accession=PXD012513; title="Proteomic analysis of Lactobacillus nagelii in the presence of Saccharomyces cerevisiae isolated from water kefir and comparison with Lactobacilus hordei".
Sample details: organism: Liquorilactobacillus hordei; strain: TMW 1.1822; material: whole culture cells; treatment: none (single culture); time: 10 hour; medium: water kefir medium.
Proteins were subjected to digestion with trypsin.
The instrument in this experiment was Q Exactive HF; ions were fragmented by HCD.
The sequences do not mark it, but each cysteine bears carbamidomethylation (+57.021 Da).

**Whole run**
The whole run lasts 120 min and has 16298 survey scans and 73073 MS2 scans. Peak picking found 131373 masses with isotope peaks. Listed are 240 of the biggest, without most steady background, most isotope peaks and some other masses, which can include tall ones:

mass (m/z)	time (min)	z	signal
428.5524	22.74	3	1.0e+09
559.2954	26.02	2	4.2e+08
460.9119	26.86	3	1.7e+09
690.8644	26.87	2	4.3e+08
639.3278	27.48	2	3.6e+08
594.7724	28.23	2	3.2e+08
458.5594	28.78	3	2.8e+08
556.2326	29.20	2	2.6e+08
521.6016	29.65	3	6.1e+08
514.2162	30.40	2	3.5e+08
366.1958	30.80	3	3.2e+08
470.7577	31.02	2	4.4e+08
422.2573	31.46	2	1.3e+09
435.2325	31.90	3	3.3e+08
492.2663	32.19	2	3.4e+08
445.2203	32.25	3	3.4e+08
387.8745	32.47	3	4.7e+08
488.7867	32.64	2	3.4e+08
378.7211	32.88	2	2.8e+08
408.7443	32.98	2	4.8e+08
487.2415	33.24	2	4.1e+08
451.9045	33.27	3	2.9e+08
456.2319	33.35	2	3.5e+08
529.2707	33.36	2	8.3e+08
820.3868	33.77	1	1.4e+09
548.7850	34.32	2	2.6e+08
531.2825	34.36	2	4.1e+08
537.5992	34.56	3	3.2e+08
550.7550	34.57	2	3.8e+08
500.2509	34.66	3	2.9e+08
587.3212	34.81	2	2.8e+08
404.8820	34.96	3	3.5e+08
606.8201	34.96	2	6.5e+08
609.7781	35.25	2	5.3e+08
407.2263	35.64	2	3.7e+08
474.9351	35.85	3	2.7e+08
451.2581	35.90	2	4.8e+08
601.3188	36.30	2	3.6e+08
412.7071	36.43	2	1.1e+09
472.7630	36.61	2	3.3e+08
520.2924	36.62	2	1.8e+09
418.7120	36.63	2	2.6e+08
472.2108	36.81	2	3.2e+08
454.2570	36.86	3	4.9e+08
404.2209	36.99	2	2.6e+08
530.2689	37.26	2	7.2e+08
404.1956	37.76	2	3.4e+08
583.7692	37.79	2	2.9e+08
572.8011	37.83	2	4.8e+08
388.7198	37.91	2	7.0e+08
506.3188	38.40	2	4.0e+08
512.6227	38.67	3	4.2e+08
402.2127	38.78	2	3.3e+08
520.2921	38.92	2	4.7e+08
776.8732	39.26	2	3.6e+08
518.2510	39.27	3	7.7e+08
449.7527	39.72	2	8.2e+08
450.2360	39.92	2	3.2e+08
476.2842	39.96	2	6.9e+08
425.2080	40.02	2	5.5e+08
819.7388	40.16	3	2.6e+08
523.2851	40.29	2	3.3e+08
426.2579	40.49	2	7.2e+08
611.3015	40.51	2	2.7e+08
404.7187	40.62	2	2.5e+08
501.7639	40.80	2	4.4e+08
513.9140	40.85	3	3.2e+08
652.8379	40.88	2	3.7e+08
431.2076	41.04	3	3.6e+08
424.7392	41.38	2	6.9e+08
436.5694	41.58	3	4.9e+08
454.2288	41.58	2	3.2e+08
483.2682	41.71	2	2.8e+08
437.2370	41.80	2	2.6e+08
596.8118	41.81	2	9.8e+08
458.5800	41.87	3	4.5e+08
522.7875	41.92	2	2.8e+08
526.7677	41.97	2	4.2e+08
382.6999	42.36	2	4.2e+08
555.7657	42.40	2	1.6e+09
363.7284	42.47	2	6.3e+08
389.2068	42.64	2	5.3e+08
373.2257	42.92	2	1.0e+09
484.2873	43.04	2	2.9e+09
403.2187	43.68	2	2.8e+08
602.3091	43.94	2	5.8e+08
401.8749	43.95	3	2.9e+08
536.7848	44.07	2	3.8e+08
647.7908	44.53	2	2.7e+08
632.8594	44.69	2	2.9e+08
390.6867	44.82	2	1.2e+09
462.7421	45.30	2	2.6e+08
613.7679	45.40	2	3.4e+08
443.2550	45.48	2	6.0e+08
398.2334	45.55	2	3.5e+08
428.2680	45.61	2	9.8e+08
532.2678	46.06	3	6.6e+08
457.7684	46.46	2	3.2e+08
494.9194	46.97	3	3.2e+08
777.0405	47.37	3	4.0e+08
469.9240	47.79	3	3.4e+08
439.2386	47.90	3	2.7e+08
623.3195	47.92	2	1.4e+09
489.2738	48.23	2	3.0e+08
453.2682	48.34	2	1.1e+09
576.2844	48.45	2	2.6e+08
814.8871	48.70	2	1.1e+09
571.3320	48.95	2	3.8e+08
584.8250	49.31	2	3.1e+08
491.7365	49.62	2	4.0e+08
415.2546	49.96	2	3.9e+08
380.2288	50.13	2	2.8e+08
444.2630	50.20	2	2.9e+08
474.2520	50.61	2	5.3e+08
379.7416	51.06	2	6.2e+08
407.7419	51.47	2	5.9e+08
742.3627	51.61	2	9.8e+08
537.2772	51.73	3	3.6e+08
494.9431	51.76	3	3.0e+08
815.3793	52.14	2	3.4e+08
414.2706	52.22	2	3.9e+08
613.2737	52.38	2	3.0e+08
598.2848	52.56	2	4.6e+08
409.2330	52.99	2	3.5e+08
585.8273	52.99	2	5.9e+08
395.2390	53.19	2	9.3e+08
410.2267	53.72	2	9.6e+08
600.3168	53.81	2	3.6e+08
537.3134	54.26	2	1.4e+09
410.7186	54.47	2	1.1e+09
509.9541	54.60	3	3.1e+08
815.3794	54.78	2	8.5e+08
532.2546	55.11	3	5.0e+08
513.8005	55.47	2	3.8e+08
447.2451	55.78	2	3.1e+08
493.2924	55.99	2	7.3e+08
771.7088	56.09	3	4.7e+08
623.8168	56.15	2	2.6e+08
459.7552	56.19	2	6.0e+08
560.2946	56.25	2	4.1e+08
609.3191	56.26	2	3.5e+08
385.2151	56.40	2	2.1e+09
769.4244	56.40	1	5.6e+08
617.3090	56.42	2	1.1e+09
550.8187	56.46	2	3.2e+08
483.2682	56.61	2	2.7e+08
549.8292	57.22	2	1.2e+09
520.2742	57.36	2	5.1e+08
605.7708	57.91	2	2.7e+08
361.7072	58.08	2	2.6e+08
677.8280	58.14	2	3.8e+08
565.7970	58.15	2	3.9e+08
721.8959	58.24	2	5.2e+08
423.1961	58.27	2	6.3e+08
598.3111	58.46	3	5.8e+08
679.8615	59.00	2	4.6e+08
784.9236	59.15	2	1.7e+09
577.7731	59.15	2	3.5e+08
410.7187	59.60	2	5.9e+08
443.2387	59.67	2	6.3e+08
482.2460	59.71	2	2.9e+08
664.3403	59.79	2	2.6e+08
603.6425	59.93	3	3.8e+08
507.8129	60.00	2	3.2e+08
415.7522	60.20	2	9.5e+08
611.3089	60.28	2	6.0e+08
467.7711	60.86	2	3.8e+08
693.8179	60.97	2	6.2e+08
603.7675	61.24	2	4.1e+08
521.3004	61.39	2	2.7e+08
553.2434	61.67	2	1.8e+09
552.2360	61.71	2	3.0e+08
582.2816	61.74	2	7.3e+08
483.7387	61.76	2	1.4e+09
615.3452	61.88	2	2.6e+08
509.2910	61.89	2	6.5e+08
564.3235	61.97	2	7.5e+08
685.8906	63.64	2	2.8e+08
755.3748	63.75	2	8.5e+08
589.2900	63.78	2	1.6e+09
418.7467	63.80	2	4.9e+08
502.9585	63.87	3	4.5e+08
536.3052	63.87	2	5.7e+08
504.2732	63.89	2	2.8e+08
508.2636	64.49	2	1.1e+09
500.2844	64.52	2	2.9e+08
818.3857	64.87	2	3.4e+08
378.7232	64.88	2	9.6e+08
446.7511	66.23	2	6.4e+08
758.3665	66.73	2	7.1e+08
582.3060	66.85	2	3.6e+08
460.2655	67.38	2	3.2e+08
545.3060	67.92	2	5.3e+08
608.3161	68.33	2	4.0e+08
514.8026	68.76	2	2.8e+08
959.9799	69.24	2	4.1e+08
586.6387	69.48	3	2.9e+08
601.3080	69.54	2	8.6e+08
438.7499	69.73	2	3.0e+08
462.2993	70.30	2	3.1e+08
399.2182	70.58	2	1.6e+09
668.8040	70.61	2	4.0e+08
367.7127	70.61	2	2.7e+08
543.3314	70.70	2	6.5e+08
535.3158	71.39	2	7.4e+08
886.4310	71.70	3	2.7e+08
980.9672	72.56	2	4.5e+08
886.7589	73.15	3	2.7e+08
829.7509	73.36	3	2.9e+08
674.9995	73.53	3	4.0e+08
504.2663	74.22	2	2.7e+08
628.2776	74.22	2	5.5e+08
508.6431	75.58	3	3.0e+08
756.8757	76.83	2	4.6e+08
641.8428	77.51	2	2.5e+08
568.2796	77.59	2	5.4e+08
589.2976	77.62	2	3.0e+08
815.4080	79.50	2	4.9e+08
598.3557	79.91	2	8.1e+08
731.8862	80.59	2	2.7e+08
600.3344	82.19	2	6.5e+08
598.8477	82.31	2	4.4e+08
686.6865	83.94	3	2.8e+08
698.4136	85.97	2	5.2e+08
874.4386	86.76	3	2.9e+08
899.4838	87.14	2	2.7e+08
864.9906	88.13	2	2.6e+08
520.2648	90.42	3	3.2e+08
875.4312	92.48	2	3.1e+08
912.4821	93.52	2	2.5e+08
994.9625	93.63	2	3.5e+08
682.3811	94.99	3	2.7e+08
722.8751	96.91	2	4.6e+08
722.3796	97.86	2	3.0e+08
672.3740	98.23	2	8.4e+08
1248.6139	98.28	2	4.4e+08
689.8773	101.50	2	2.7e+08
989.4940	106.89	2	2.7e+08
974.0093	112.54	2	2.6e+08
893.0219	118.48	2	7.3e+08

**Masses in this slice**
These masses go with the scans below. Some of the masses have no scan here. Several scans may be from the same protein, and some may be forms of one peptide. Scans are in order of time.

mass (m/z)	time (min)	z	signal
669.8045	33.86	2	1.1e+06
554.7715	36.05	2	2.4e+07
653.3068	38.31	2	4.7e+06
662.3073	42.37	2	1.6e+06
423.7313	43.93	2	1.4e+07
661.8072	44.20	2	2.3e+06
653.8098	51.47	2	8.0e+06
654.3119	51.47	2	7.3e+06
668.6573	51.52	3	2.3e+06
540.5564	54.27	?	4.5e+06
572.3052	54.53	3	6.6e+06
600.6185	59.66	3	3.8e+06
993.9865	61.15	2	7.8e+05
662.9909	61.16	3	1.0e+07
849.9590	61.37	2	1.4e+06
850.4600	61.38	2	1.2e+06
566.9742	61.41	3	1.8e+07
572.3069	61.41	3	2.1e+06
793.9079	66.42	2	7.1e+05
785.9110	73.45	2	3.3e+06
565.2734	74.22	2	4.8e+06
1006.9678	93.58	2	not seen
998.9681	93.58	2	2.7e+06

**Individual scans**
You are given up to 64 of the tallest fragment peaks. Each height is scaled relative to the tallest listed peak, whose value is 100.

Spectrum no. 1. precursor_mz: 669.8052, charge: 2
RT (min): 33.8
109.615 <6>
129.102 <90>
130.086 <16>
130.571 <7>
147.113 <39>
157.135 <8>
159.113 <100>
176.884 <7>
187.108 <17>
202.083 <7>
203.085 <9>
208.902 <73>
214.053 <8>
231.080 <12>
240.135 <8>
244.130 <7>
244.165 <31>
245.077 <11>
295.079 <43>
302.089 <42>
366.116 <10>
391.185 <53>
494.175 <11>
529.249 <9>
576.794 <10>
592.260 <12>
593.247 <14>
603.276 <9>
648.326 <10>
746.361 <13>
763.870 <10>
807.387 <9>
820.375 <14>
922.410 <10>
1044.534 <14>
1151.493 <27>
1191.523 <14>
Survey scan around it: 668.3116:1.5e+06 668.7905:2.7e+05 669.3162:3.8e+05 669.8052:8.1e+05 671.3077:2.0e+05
Best candidate: M(+15.99)M(+15.99)AQVNIQKED
Posterior probability: 0.99
Next best: none close
From: Negative regulator of flagellin synthesis (BSQ49_10855, A0A3Q8CKW5, Liquorilactobacillus hordei)
Ions assigned:
391.185  y3+
295.079  b2+
593.247  b5+
820.375  b7+
1044.534  y9+
746.361  y6+
231.080  b2-CH4SO+
245.077  y2-H2O+
494.175  b4+
366.116  b3+
603.276  b10++

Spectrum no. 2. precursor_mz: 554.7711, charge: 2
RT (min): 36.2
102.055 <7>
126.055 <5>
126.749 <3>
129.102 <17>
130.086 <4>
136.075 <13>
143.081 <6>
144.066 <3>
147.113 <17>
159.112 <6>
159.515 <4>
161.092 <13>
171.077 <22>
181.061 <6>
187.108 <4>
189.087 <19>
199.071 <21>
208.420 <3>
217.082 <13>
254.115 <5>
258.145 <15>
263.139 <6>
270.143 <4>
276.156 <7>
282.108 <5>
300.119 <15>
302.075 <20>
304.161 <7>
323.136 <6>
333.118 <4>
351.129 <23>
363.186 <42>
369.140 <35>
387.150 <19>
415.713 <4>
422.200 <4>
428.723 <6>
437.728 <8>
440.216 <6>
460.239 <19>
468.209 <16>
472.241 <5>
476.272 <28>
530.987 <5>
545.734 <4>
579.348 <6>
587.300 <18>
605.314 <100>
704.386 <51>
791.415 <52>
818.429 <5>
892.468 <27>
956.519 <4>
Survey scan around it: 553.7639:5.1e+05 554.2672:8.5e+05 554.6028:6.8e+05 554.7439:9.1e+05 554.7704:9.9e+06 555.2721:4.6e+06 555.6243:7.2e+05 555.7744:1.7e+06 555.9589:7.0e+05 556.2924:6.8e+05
Best candidate: ESTSVELSEK
Posterior probability: 0.99
Next best: none close
From: Negative regulator of flagellin synthesis (BSQ49_10855, A0A3Q8CKW5, Liquorilactobacillus hordei)
Ions assigned:
605.314  y5+
791.415  y7+
704.386  y6+
363.186  y3+
476.272  y4+
892.468  y8+
199.071  b2-H2O+
189.087  a2+
387.150  b4-H2O+
587.300  y5-H2O+
147.113  y1+
129.102  y1-H2O+
258.145  y2-H2O+
300.119  b3-H2O+
217.082  b2+
437.728  y8-H2O++
276.156  y2+
102.055  a1+
159.112  int SV-CO
130.086  y1-NH3+
187.108  int SV

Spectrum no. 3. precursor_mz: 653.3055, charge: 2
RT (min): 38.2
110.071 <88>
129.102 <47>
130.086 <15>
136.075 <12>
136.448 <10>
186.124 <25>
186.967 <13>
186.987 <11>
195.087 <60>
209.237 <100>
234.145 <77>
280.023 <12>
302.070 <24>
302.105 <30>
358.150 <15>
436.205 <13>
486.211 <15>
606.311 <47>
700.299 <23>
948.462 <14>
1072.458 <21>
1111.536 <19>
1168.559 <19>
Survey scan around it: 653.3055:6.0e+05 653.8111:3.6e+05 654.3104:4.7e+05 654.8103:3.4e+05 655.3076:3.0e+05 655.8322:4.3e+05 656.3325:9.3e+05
Best candidate: HGYQVDGISDSK
Posterior probability: 0.99
Next best: none close
From: GNAT family N-acetyltransferase (BSQ49_10600, A0A3Q8CTI7, Liquorilactobacillus hordei)
Ions assigned:
110.071  immonium H
234.145  y2+
195.087  b2+
129.102  y1-H2O+
606.311  y6+
700.299  b6+
1072.458  b10+
1111.536  y10+
1168.559  y11+
486.211  b4+
358.150  b3+
130.086  y1-NH3+
948.462  y9+
436.205  y4+
136.075  immonium Y

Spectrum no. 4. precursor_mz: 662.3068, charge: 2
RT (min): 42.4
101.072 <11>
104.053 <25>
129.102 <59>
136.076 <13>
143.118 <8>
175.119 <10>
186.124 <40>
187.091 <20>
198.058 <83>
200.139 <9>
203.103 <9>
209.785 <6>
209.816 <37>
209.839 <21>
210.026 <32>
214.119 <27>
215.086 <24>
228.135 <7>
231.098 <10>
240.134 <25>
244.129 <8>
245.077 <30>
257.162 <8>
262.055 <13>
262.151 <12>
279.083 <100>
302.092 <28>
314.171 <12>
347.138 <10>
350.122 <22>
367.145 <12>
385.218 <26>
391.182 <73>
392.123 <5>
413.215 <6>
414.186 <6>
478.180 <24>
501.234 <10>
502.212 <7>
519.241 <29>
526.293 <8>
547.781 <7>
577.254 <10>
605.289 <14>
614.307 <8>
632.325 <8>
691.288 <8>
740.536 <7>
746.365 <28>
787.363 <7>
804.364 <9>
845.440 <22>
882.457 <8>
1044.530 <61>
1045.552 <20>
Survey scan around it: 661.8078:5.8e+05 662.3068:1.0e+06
Best candidate: MM(+15.99)AQVNIQKED at M+1
Posterior probability: 0.80
Next best: M(+15.99)MAQVNIQKED at M+1, 0.20
Localization is not certain.
From: Negative regulator of flagellin synthesis (BSQ49_10855, A0A3Q8CKW5, Liquorilactobacillus hordei)
Ions assigned (first sequence):
279.083  b2+
391.182  y3+
1044.530  y9+
186.124  int VN-CO
245.077  y2-H2O+
519.241  y4+
746.365  y6+
214.119  int VN
104.053  immonium M
478.180  b4+
215.086  b2-CH4SO+
845.440  y7+
350.122  b3+
101.072  immonium Q
501.234  y4-H2O+
347.138  int M(+15.99)AQ
577.254  b5+
200.139  int QV-CO
804.364  b7+
257.162  int QK
614.307  y5-H2O+
691.288  b6+
632.325  y5+
502.212  y4-NH3+
228.135  int QV
413.215  int AQVN

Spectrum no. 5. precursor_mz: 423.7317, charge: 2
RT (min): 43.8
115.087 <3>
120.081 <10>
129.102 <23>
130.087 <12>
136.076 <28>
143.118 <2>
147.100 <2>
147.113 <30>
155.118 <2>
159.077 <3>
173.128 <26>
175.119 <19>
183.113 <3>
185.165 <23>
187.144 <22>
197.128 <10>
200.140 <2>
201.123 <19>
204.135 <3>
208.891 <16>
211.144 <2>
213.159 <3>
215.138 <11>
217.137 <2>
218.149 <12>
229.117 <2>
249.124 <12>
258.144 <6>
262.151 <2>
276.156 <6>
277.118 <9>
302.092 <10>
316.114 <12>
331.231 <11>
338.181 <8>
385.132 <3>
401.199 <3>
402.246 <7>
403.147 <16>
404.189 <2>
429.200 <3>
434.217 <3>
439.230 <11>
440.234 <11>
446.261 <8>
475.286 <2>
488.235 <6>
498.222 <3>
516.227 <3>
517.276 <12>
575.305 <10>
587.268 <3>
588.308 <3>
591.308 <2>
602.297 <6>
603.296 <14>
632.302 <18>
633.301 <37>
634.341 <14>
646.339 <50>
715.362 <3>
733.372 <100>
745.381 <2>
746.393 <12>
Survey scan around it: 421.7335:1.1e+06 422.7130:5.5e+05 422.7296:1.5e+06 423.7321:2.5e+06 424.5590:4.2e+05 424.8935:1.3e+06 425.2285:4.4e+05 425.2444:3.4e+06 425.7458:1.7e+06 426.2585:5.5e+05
Best candidate: ISAEDIAK
Posterior probability: 0.99
Next best: none close
From: Negative regulator of flagellin synthesis (BSQ49_10855, A0A3Q8CKW5, Liquorilactobacillus hordei)
Ions assigned:
733.372  y7+
646.339  y6+
147.113  y1+
173.128  a2+
129.102  y1-H2O+
201.123  b2+
403.147  int SAED
130.087  y1-NH3+
218.149  y2+
316.114  int AED
331.231  y3+
575.305  y5+
446.261  y4+
488.235  a5+
183.113  b2-H2O+
516.227  b5+
715.362  y7-H2O+
498.222  b5-H2O+
429.200  int AEDI
401.199  b4+
200.140  y2-H2O+
Probably mixed in: VLDINDR, charge 2, m/z 422.73; its peaks: y1+ 175.119, b2+ 213.159, y3+ 404.189, y4+ 517.276, y5+ 632.302, y6+ 745.381

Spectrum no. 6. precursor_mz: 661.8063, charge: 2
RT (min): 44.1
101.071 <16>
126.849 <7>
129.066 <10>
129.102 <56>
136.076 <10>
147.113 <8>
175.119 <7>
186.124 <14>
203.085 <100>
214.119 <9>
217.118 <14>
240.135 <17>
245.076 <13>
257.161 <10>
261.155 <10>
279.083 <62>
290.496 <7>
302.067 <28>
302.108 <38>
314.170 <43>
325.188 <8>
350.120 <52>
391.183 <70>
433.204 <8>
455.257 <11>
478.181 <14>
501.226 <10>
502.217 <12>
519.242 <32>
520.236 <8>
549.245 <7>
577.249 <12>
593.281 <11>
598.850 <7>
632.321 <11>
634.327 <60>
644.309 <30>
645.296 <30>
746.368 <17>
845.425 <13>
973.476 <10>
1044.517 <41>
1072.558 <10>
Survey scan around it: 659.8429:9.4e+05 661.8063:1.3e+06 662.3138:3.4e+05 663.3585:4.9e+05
Compared with scan 1, the neutral mass is about 16.00 Da lighter. Recurring here: scan 1's y3+, y6+ and y9+. Moved by the same mass: that scan's b2+ to 279.083, b3+ to 350.120, b4+ to 478.181, b5+ to 577.249.
Best candidate: M(+15.99)MAQVNIQKED
Posterior probability: 0.55
Next best: MM(+15.99)AQVNIQKED, 0.40
Localization is not certain.
From: Negative regulator of flagellin synthesis (BSQ49_10855, A0A3Q8CKW5, Liquorilactobacillus hordei)
Ions assigned (first sequence):
391.183  y3+
279.083  b2+
350.120  b3+
1044.517  y9+
519.242  y4+
746.368  y6+
101.071  immonium Q
478.181  b4+
845.425  y7+
245.076  y2-H2O+
502.217  y4-NH3+
577.249  b5+
632.321  y5+
973.476  y8+
501.226  y4-H2O+

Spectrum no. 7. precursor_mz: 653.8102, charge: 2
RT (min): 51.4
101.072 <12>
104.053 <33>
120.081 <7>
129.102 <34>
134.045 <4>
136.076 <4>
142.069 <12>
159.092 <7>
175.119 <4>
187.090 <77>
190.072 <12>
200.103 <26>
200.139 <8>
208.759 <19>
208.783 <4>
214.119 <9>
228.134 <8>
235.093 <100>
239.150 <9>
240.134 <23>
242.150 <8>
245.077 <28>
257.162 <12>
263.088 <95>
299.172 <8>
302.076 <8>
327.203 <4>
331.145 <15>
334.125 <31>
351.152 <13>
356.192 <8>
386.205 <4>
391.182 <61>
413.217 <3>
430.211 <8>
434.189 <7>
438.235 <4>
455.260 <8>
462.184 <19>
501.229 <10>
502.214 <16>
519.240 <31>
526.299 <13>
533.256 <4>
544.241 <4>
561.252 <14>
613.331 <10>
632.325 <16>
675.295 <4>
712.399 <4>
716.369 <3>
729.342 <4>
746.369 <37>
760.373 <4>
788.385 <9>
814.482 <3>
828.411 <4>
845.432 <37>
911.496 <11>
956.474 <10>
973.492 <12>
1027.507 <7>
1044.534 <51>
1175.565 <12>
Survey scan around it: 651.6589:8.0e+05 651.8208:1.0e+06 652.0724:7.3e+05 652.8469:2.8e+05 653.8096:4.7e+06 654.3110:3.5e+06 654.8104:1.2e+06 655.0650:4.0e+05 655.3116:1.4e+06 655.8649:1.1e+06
Compared with scan 1, this peptide measures about 31.99 Da lighter. Shared peaks include that scan's y3+ and y6+. Moved by the same mass: that scan's b2+ to 263.088, b3+ to 334.125, b4+ to 462.184, b5+ to 561.252, b7+ to 788.385.
Best candidate: MMAQVNIQKED
Posterior probability: 0.99
Next best: none close
From: Negative regulator of flagellin synthesis (BSQ49_10855, A0A3Q8CKW5, Liquorilactobacillus hordei)
Ions assigned:
235.093  a2+
263.088  b2+
391.182  y3+
1044.534  b9+
746.369  y6+
845.432  y7+
104.053  immonium M
334.125  b3+
519.240  y4+
245.077  b2-H2O+
200.103  int AQ
462.184  b4+
632.325  y5+
502.214  y4-NH3+
331.145  int MAQ
561.252  b5+
257.162  int QK
1175.565  y10+
101.072  immonium Q
973.492  y8+
956.474  y8-NH3+
501.229  y4-H2O+
214.119  int VN
788.385  b7+
200.139  int QV-CO
356.192  int NIQ
299.172  int AQV
455.260  int QVNI
242.150  int IQ
228.134  int QV
430.211  int MAQV
434.189  a4+
1027.507  b9-NH3+
134.045  y1+
327.203  int VNI
828.411  y7-NH3+
729.342  y6-NH3+
533.256  a5+
675.295  b6+
386.205  int QKE
413.217  int AQVN

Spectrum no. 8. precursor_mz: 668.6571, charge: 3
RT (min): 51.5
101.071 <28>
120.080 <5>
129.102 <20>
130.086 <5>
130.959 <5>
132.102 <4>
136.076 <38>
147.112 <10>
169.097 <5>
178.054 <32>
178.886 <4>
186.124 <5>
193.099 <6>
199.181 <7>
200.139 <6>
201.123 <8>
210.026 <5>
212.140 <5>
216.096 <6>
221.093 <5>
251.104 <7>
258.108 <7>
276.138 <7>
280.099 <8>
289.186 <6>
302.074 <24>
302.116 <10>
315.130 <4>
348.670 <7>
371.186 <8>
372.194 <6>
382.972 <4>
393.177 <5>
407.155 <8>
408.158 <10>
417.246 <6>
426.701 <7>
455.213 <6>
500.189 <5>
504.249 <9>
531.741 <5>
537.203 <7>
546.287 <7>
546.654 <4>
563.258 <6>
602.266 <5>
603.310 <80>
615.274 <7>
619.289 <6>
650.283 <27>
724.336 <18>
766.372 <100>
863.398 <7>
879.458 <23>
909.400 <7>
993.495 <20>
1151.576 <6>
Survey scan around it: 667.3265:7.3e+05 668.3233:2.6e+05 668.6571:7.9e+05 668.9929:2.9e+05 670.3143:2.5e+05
Best candidate: M(+15.99)KIDGYQGTNIYGEQAAK at M+1
Posterior probability: 0.99
Next best: none close
From: a variant or close relative of Negative regulator of flagellin synthesis (BSQ49_10855, A0A3Q8CKW5, Liquorilactobacillus hordei)
Ions assigned:
766.372  y7+
603.310  y6+
136.076  immonium Y
101.071  immonium Q
879.458  y8+
993.495  y9+
129.102  y1-H2O+
724.336  b6+
147.112  y1+
504.249  b4+
201.123  y2-NH3+
426.701  b7++
276.138  b2+
909.400  b8+
546.287  y5+
258.108  int EQ
289.186  y3+
193.099  int GY-CO
417.246  y4+
1151.576  y11+
216.096  int TN
372.194  b3-NH3+
200.139  y2-H2O+
619.289  b11++
455.213  b8++
212.140  b2-CH4SO+
130.086  y1-NH3+
221.093  int GY
315.130  int GEQ

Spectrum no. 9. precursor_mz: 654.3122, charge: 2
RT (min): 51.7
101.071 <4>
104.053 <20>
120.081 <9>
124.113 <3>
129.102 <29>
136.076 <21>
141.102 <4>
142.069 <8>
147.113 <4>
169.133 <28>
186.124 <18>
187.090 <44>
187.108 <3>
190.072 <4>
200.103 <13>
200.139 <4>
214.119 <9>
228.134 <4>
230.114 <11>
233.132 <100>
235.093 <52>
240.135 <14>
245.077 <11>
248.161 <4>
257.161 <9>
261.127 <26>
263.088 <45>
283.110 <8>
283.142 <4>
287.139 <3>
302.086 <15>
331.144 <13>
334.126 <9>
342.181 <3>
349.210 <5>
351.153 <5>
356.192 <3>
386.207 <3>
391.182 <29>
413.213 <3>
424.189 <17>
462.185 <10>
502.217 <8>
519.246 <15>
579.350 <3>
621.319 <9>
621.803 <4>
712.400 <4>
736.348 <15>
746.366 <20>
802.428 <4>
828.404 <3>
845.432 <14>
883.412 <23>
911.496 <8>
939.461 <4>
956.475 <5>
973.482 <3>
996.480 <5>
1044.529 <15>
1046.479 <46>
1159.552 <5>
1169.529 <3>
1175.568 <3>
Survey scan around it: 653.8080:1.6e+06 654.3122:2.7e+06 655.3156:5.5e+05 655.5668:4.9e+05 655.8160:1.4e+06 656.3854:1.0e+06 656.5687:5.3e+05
Best candidate: MMAQVNIQKED at M+1
Posterior probability: 0.99
Next best: none close
From: Negative regulator of flagellin synthesis (BSQ49_10855, A0A3Q8CKW5, Liquorilactobacillus hordei)
Ions assigned:
235.093  a2+
263.088  b2+
391.182  y3+
746.366  y6+
104.053  immonium M
1044.529  b9+
519.246  y4+
845.432  y7+
331.144  int MAQ
245.077  b2-H2O+
462.185  b4+
334.126  b3+
502.217  y4-NH3+
956.475  y8-NH3+
101.071  immonium Q
413.213  int AQVN
1175.568  y10+
973.482  y8+
356.192  int NIQ
828.404  y7-NH3+

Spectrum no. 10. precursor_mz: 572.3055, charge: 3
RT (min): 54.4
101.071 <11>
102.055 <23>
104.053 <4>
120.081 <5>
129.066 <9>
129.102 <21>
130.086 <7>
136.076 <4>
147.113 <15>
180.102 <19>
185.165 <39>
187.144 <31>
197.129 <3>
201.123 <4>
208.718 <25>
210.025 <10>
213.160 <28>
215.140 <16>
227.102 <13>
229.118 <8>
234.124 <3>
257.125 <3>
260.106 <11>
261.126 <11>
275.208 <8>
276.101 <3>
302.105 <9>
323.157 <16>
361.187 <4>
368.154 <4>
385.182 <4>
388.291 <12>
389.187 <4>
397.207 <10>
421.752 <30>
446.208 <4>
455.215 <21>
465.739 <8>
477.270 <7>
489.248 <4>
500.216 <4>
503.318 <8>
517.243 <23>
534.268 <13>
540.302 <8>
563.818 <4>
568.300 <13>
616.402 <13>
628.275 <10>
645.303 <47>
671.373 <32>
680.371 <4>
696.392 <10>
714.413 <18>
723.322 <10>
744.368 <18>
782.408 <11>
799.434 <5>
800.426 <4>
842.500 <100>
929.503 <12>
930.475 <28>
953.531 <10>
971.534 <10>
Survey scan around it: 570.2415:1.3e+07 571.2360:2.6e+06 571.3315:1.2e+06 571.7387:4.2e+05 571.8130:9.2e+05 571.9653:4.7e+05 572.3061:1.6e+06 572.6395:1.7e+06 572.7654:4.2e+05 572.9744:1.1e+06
Best candidate: IM(+15.99)QGAQVEPEIDLKK
Posterior probability: 0.99
Next best: none close
From: Negative regulator of flagellin synthesis (BSQ49_10855, A0A3Q8CKW5, Liquorilactobacillus hordei)
Ions assigned:
842.500  y7+
645.303  b6+
421.752  y7++
102.055  immonium E
517.243  b5+
455.215  int VEPE
129.102  y1-H2O+
744.368  b7+
147.113  y1+
568.300  int PEIDL
616.402  y5+
388.291  y3+
261.126  b2+
101.071  immonium Q
696.392  int PEIDLK
628.275  b6-NH3+
953.531  y8-H2O+
971.534  y8+
503.318  y4+
275.208  y2+
130.086  y1-NH3+
477.270  y8-H2O++
446.208  b4+
500.216  b5-NH3+
361.187  a3+
104.053  immonium M
385.182  int QGAQ
489.248  a5+
680.371  b7-CH4SO+
389.187  b3+
197.129  b2-CH4SO+
257.125  int QGA

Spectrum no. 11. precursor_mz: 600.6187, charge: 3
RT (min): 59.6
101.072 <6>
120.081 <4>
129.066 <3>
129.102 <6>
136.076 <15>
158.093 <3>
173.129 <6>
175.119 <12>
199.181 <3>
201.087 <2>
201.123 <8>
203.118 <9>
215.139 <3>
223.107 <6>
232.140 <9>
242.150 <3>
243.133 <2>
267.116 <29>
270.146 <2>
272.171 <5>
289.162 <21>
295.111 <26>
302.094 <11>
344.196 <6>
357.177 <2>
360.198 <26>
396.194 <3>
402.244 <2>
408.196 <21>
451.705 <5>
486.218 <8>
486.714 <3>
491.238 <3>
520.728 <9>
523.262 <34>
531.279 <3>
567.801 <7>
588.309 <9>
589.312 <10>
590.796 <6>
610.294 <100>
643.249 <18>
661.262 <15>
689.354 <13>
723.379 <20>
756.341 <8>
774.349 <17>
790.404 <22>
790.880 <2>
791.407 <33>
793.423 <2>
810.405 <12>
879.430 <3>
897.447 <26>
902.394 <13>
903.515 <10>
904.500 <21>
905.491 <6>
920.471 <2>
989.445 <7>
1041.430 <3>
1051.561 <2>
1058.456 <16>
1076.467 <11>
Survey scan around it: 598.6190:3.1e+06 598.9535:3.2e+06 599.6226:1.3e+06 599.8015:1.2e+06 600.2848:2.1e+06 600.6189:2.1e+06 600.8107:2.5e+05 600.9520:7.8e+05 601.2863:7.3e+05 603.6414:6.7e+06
Best candidate: EMREDLQSSISYAGGR at M+1
Posterior probability: 0.90
Next best: none close
From: GMP reductase (guaC, A0A3Q8CLI5, Liquorilactobacillus hordei)
Ions assigned:
610.294  y6+
523.262  y5+
360.198  y4+
897.447  y9+
289.162  y3+
723.379  y7+
643.249  b5-H2O+
774.349  b6+
1058.456  b9-H2O+
661.262  b5+
136.076  immonium Y
902.394  b7+
175.119  y1+
810.405  y8+
1076.467  b9+
232.140  y2+
756.341  b6-H2O+
201.123  int SI
486.218  b8-H2O++
989.445  b8+
101.072  immonium Q
173.129  int SI-CO
451.705  b7++
129.066  int AG
158.093  y1-NH3+
879.430  y9-H2O+
242.150  int LQ
486.714  b8-NH3++
357.177  int DLQ

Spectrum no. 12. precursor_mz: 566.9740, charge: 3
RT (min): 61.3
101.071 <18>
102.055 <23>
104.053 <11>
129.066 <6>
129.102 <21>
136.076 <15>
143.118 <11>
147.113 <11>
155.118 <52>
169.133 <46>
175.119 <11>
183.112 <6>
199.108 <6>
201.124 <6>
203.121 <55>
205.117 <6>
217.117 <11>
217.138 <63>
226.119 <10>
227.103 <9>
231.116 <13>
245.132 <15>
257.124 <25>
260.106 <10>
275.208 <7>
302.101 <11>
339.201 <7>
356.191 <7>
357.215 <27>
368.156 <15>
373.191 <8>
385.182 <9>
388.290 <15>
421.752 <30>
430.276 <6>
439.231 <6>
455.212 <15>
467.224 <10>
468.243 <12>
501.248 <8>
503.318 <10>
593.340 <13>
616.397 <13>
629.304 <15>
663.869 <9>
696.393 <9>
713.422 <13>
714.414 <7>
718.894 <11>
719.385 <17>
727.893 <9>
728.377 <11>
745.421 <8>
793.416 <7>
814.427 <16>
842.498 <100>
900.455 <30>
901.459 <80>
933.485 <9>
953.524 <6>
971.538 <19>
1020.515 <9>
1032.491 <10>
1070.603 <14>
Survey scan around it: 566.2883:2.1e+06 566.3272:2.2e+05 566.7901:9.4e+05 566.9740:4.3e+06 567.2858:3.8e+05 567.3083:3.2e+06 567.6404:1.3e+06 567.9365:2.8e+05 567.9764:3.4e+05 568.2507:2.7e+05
Compared with scan 10, this peptide measures about 15.99 Da lighter. Shared peaks include scan 10's y1+, y2+, y3+, y4+, y5+, y7+, y7++ and y8+. Shifted by that mass: scan 10's b2+ to 245.132, b3+ to 373.191, b5+ to 501.248, b6+ to 629.304, b7+ to 728.377.
Best candidate: IMQGAQVEPEIDLKK
Posterior probability: 0.99
Next best: none close
From: Negative regulator of flagellin synthesis (BSQ49_10855, A0A3Q8CKW5, Liquorilactobacillus hordei)
Ions assigned:
842.498  y7+
217.138  a2+
421.752  y7++
357.215  int DLK
257.124  int QGA
102.055  immonium E
129.102  y1-H2O+
971.538  y8+
101.071  immonium Q
719.385  y13-NH3++
245.132  b2+
629.304  b6+
388.290  y3+
455.212  int VEPE
1070.603  y9+
616.397  y5+
718.894  y13-H2O++
147.113  y1+
728.377  b7+
104.053  immonium M
503.318  y4+
385.182  int QGAQ
696.393  int PEIDLK
727.893  y13++
663.869  y12++
373.191  b3+
501.248  b5+
275.208  y2+
793.416  y14++
356.191  int GAQV
953.524  y8-H2O+

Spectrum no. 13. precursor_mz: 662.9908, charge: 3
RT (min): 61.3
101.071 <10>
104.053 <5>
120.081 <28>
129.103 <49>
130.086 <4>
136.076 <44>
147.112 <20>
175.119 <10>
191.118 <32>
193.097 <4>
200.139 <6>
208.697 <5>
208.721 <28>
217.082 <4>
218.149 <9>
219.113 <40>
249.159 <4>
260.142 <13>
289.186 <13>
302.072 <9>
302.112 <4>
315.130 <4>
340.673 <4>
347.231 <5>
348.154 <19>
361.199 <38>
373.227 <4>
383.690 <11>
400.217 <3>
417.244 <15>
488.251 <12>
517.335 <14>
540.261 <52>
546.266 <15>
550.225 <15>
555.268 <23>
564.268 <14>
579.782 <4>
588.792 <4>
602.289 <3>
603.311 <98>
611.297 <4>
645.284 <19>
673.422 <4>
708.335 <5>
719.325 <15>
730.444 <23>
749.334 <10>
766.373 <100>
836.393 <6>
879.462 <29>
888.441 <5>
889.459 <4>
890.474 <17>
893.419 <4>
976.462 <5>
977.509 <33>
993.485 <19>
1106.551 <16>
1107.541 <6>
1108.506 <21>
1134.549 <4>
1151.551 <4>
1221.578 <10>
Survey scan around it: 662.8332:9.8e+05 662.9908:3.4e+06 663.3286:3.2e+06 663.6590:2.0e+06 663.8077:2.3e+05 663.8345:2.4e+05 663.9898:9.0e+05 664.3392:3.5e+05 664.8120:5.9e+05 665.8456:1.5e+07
Best candidate: MKIDGYQGTNIYGEQAAK
Posterior probability: 0.99
Next best: none close
From: a variant or close relative of Negative regulator of flagellin synthesis (BSQ49_10855, A0A3Q8CKW5, Liquorilactobacillus hordei)
Ions assigned:
766.373  y7+
603.311  y6+
129.103  y1-H2O+
136.076  immonium Y
879.462  y8+
1108.506  b10+
147.112  y1+
993.485  y9+
417.244  y4+
260.142  b2+
289.186  y3+
488.251  b4+
383.690  y7++
1221.578  b11+
101.071  immonium Q
218.149  y2+
200.139  y2-H2O+
836.393  b7+
976.462  b9-H2O+
708.335  b6+
104.053  immonium M
893.419  b8+
315.130  int GEQ
611.297  b11++
130.086  y1-NH3+
1134.549  y11-NH3+
373.227  b3+
1151.551  y11+
400.217  y4-NH3+
602.289  b11-H2O++
Probably mixed in: FAESCGGVGLTVK, charge 2, m/z 662.83; its peaks: b2+ 219.113, b3+ 348.154, y5+ 517.335, y7+ 673.422, y8+ 730.444, y9+ 890.474, y10+ 977.509, y11+ 1106.551

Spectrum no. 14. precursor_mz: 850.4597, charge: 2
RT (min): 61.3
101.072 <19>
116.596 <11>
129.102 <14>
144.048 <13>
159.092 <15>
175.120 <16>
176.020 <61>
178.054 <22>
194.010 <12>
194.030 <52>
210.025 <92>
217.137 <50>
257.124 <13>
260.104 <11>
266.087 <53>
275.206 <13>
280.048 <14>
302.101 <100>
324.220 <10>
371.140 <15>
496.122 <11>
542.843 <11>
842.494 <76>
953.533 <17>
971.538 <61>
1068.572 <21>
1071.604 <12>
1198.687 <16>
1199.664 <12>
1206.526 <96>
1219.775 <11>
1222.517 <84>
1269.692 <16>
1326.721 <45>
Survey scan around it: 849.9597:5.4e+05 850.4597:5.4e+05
Best candidate: IMQGAQVEPEIDLKK at M+1
Posterior probability: 0.90
Next best: none close
From: Negative regulator of flagellin synthesis (BSQ49_10855, A0A3Q8CKW5, Liquorilactobacillus hordei)
Ions assigned:
842.494  y7+
971.538  y8+
217.137  a2+
1326.721  y12+
101.072  immonium Q
953.533  y8-H2O+
1269.692  y11+
129.102  y1-H2O+
275.206  y2+
257.124  int QGA

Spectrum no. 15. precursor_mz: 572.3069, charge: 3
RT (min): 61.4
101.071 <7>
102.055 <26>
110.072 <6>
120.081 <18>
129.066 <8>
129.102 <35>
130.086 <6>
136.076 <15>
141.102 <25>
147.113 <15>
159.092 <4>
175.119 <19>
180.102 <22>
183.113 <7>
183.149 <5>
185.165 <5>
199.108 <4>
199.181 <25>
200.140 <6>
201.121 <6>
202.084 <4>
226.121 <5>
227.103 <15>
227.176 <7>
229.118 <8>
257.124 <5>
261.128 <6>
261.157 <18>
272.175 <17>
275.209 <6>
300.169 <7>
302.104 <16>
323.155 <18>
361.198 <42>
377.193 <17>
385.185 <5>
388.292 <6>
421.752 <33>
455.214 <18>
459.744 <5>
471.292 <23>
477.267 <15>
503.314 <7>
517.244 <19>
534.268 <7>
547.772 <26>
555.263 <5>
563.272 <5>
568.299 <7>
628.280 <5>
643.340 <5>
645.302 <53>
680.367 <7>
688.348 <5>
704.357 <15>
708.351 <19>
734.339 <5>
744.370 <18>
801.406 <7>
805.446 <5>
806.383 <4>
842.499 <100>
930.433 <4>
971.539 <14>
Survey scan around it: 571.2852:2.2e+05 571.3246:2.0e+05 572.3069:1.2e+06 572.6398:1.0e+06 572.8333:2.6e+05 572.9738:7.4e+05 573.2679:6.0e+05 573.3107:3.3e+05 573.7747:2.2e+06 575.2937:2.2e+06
Same precursor as scan 10, but 7 min later. Recurring here: that scan's b7+, y1+, y2+, y3+, y4+, y7+, y7++ and y8+.
Best candidate: IM(+15.99)QGAQVEPEIDLKK
Posterior probability: 0.99
Next best: none close
From: Negative regulator of flagellin synthesis (BSQ49_10855, A0A3Q8CKW5, Liquorilactobacillus hordei)
Ions assigned:
842.499  y7+
645.302  b6+
129.102  y1-H2O+
421.752  y7++
102.055  immonium E
517.244  b5+
455.214  int VEPE
744.370  b7+
147.113  y1+
477.267  y8-H2O++
971.539  y8+
101.071  immonium Q
503.314  y4+
801.406  y14++
568.299  int PEIDL
261.128  b2+
130.086  y1-NH3+
275.209  y2+
388.292  y3+
385.185  int QGAQ
257.124  int QGA
628.280  b6-NH3+

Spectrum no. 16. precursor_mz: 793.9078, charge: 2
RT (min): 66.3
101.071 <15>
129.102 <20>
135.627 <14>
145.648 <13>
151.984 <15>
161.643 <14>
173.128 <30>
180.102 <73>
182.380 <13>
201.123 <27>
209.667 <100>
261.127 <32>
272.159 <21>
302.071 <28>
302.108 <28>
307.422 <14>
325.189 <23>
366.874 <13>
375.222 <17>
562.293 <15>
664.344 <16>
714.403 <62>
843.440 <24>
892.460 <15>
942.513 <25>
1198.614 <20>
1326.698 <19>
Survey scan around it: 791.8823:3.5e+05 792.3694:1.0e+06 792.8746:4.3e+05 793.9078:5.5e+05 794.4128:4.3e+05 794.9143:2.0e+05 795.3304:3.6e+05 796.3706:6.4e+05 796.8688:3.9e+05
Relative to scan 10, the neutral mass is about 128.09 Da lighter. Recurring here: scan 10's b2+. Shifted by that mass: that scan's y4+ to 375.222 (y3+ here), y7+ to 714.403 (y6+ here), y8+ to 843.440 (y7+ here).
Best candidate: IM(+15.99)QGAQVEPEIDLK
Posterior probability: 0.90
Next best: none close
From: Negative regulator of flagellin synthesis (BSQ49_10855, A0A3Q8CKW5, Liquorilactobacillus hordei)
Ions assigned:
714.403  y6+
261.127  b2+
942.513  y8+
843.440  y7+
325.189  b3-CH4SO+
129.102  y1-H2O+
1198.614  y11+
1326.698  y12+
375.222  y3+
562.293  y10-H2O++
101.071  immonium Q

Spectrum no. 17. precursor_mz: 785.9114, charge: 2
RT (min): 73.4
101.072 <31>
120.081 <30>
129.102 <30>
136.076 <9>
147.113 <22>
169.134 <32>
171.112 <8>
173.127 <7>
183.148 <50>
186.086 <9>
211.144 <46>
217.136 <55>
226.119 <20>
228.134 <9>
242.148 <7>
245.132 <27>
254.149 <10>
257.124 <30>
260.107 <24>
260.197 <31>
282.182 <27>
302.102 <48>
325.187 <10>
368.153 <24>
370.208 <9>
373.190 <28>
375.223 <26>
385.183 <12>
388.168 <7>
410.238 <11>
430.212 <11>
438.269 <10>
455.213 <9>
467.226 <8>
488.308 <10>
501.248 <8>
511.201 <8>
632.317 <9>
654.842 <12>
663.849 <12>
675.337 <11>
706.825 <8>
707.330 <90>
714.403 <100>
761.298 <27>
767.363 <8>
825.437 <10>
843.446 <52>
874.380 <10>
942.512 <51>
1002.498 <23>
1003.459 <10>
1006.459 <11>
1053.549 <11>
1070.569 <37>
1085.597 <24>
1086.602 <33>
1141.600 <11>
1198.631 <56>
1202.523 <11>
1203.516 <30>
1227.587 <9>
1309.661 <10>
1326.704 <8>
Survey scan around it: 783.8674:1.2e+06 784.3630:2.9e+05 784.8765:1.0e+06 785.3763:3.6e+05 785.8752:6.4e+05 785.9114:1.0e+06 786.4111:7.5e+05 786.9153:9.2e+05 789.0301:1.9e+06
Against scan 16, the neutral mass is about 15.99 Da lighter. Shared peaks include that scan's y3+, y6+, y7+, y8+ and y11+. Moved by the same mass: that scan's b2+ to 245.132.
Best candidate: IMQGAQVEPEIDLK
Posterior probability: 0.99
Next best: none close
From: Negative regulator of flagellin synthesis (BSQ49_10855, A0A3Q8CKW5, Liquorilactobacillus hordei)
Ions assigned:
714.403  y6+
1198.631  y11+
217.136  a2+
843.446  y7+
942.512  y8+
1070.569  y9+
101.072  immonium Q
260.197  y2+
129.102  y1-H2O+
257.124  int QGA
373.190  b3+
245.132  b2+
375.223  y3+
260.107  int MQ
147.113  y1+
663.849  y12++
654.842  y12-H2O++
385.183  int QGAQ
1053.549  y9-NH3+
430.212  b4+
1141.600  y10+
1309.661  y12-NH3+
825.437  y7-H2O+
488.308  y4+
455.213  int VEPE
228.134  int QV
186.086  int QG
501.248  b5+

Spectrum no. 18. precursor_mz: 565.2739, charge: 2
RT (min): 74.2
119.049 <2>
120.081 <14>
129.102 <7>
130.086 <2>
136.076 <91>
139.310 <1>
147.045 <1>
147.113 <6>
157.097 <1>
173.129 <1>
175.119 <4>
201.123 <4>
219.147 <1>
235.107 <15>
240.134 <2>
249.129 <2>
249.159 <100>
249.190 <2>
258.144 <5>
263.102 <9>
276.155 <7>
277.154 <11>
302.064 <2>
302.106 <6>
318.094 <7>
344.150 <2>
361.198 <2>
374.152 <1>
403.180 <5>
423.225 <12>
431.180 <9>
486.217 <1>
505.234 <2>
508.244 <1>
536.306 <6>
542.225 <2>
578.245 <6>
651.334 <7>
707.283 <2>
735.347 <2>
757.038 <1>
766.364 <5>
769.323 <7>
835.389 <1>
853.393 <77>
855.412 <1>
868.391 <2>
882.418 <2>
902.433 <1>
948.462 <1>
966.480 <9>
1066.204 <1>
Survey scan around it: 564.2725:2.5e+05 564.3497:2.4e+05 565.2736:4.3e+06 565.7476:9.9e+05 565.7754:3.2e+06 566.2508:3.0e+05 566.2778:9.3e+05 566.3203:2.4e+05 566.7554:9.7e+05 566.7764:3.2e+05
Best candidate: YISDDLFEK
Posterior probability: 0.99
Next best: none close
From: GNAT family N-acetyltransferase (BSQ49_10600, A0A3Q8CTI7, Liquorilactobacillus hordei)
Ions assigned:
249.159  a2+
136.076  immonium Y
853.393  y7+
120.081  immonium F
423.225  y3+
277.154  b2+
431.180  int ISDD
966.480  y8+
276.155  y2+
651.334  y5+
129.102  y1-H2O+
318.094  int SDD
536.306  y4+
147.113  y1+
258.144  y2-H2O+
766.364  y6+
201.123  int IS
130.086  y1-NH3+
835.389  y7-H2O+
948.462  y8-H2O+
173.129  int IS-CO

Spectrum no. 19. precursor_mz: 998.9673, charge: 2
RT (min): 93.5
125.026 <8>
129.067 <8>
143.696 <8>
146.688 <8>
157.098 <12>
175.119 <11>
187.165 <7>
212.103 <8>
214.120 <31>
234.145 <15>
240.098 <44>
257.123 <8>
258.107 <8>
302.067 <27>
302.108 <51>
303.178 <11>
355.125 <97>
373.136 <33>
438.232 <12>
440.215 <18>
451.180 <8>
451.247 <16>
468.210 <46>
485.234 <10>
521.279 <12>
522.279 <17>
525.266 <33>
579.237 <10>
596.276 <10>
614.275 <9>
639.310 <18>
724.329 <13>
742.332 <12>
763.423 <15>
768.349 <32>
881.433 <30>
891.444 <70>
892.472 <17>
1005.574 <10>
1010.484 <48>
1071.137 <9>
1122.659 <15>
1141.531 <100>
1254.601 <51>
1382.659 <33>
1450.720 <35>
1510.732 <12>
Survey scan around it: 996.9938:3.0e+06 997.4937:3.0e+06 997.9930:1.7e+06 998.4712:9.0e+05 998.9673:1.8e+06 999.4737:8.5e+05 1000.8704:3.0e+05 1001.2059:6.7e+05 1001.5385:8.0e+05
Best candidate: EQDLQQIMEIENSGFSK at M+1
Posterior probability: 0.99
Next best: none close
From: GNAT family N-acetyltransferase (BSQ49_10600, A0A3Q8CTI7, Liquorilactobacillus hordei)
Ions assigned:
1141.531  y10+
355.125  b3-H2O+
1254.601  y11+
1010.484  y9+
468.210  b4-H2O+
240.098  b2-H2O+
525.266  y5+
1382.659  y12+
373.136  b3+
768.349  y7+
881.433  y8+
639.310  y6+
234.145  y2+
724.329  b6-H2O+
1510.732  y13+
438.232  y4+
742.332  b6+
485.234  int QDLQ
596.276  b5-H2O+
614.275  b5+
258.107  b2+
257.123  int QQ

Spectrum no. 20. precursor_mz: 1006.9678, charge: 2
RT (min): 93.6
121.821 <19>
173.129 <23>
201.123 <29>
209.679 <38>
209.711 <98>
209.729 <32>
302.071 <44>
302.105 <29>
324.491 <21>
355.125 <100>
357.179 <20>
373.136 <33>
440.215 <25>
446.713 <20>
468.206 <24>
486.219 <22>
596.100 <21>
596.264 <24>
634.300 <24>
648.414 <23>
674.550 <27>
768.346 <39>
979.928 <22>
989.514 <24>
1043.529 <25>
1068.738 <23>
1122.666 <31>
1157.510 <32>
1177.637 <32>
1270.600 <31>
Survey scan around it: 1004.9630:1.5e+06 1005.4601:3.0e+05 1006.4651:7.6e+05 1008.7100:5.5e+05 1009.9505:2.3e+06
Best candidate: EQDLQQIM(+15.99)EIENSGFSK at M+1
Posterior probability: 0.90
Next best: none close
From: GNAT family N-acetyltransferase (BSQ49_10600, A0A3Q8CTI7, Liquorilactobacillus hordei)
Ions assigned:
355.125  b3-H2O+
768.346  y7+
373.136  b3+
1157.510  y10+
1270.600  y11+
596.264  b5-H2O+
468.206  b4-H2O+
486.219  b4+
357.179  int QDL

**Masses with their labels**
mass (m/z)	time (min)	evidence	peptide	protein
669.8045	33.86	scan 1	M(+15.99)M(+15.99)AQVNIQKED	Negative regulator of flagellin synthesis (A0A3Q8CKW5)
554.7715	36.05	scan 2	ESTSVELSEK	Negative regulator of flagellin synthesis (A0A3Q8CKW5)
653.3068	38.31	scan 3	HGYQVDGISDSK	GNAT family N-acetyltransferase (A0A3Q8CTI7)
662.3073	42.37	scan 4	MM(+15.99)AQVNIQKED at M+1 (site uncertain)	Negative regulator of flagellin synthesis (A0A3Q8CKW5)
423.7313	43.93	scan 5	ISAEDIAK	Negative regulator of flagellin synthesis (A0A3Q8CKW5)
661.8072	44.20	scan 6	M(+15.99)MAQVNIQKED (site uncertain)	Negative regulator of flagellin synthesis (A0A3Q8CKW5)
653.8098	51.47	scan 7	MMAQVNIQKED	Negative regulator of flagellin synthesis (A0A3Q8CKW5)
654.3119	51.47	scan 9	MMAQVNIQKED at M+1	Negative regulator of flagellin synthesis (A0A3Q8CKW5)
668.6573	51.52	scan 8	M(+15.99)KIDGYQGTNIYGEQAAK at M+1	a variant or close relative of Negative regulator of flagellin synthesis (A0A3Q8CKW5)
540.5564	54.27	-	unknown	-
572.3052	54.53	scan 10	IM(+15.99)QGAQVEPEIDLKK	Negative regulator of flagellin synthesis (A0A3Q8CKW5)
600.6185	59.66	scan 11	EMREDLQSSISYAGGR at M+1	guaC
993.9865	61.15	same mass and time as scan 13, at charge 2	MKIDGYQGTNIYGEQAAK	a variant or close relative of Negative regulator of flagellin synthesis (A0A3Q8CKW5)
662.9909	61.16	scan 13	MKIDGYQGTNIYGEQAAK	a variant or close relative of Negative regulator of flagellin synthesis (A0A3Q8CKW5)
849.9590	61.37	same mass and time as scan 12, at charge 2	IMQGAQVEPEIDLKK	Negative regulator of flagellin synthesis (A0A3Q8CKW5)
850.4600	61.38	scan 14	IMQGAQVEPEIDLKK at M+1	Negative regulator of flagellin synthesis (A0A3Q8CKW5)
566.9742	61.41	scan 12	IMQGAQVEPEIDLKK	Negative regulator of flagellin synthesis (A0A3Q8CKW5)
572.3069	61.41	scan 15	IM(+15.99)QGAQVEPEIDLKK	Negative regulator of flagellin synthesis (A0A3Q8CKW5)
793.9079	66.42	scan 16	IM(+15.99)QGAQVEPEIDLK	Negative regulator of flagellin synthesis (A0A3Q8CKW5)
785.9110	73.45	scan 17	IMQGAQVEPEIDLK	Negative regulator of flagellin synthesis (A0A3Q8CKW5)
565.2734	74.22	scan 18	YISDDLFEK	GNAT family N-acetyltransferase (A0A3Q8CTI7)
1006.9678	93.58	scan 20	EQDLQQIM(+15.99)EIENSGFSK at M+1	GNAT family N-acetyltransferase (A0A3Q8CTI7)
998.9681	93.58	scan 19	EQDLQQIMEIENSGFSK at M+1	GNAT family N-acetyltransferase (A0A3Q8CTI7)

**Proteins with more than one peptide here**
- Scans 1, 2, 4, 5, 6, 7, 8, 9, 10, 12, 13, 14, 15, 16 and 17: 6 peptides of Negative regulator of flagellin synthesis (BSQ49_10855, A0A3Q8CKW5, Liquorilactobacillus hordei) or of its close relatives.
- Scans 3, 18, 19 and 20: 3 peptides of GNAT family N-acetyltransferase (BSQ49_10600, A0A3Q8CTI7, Liquorilactobacillus hordei). These scans cover residues 10-26, 69-77 and 139-150 of its 163 residues.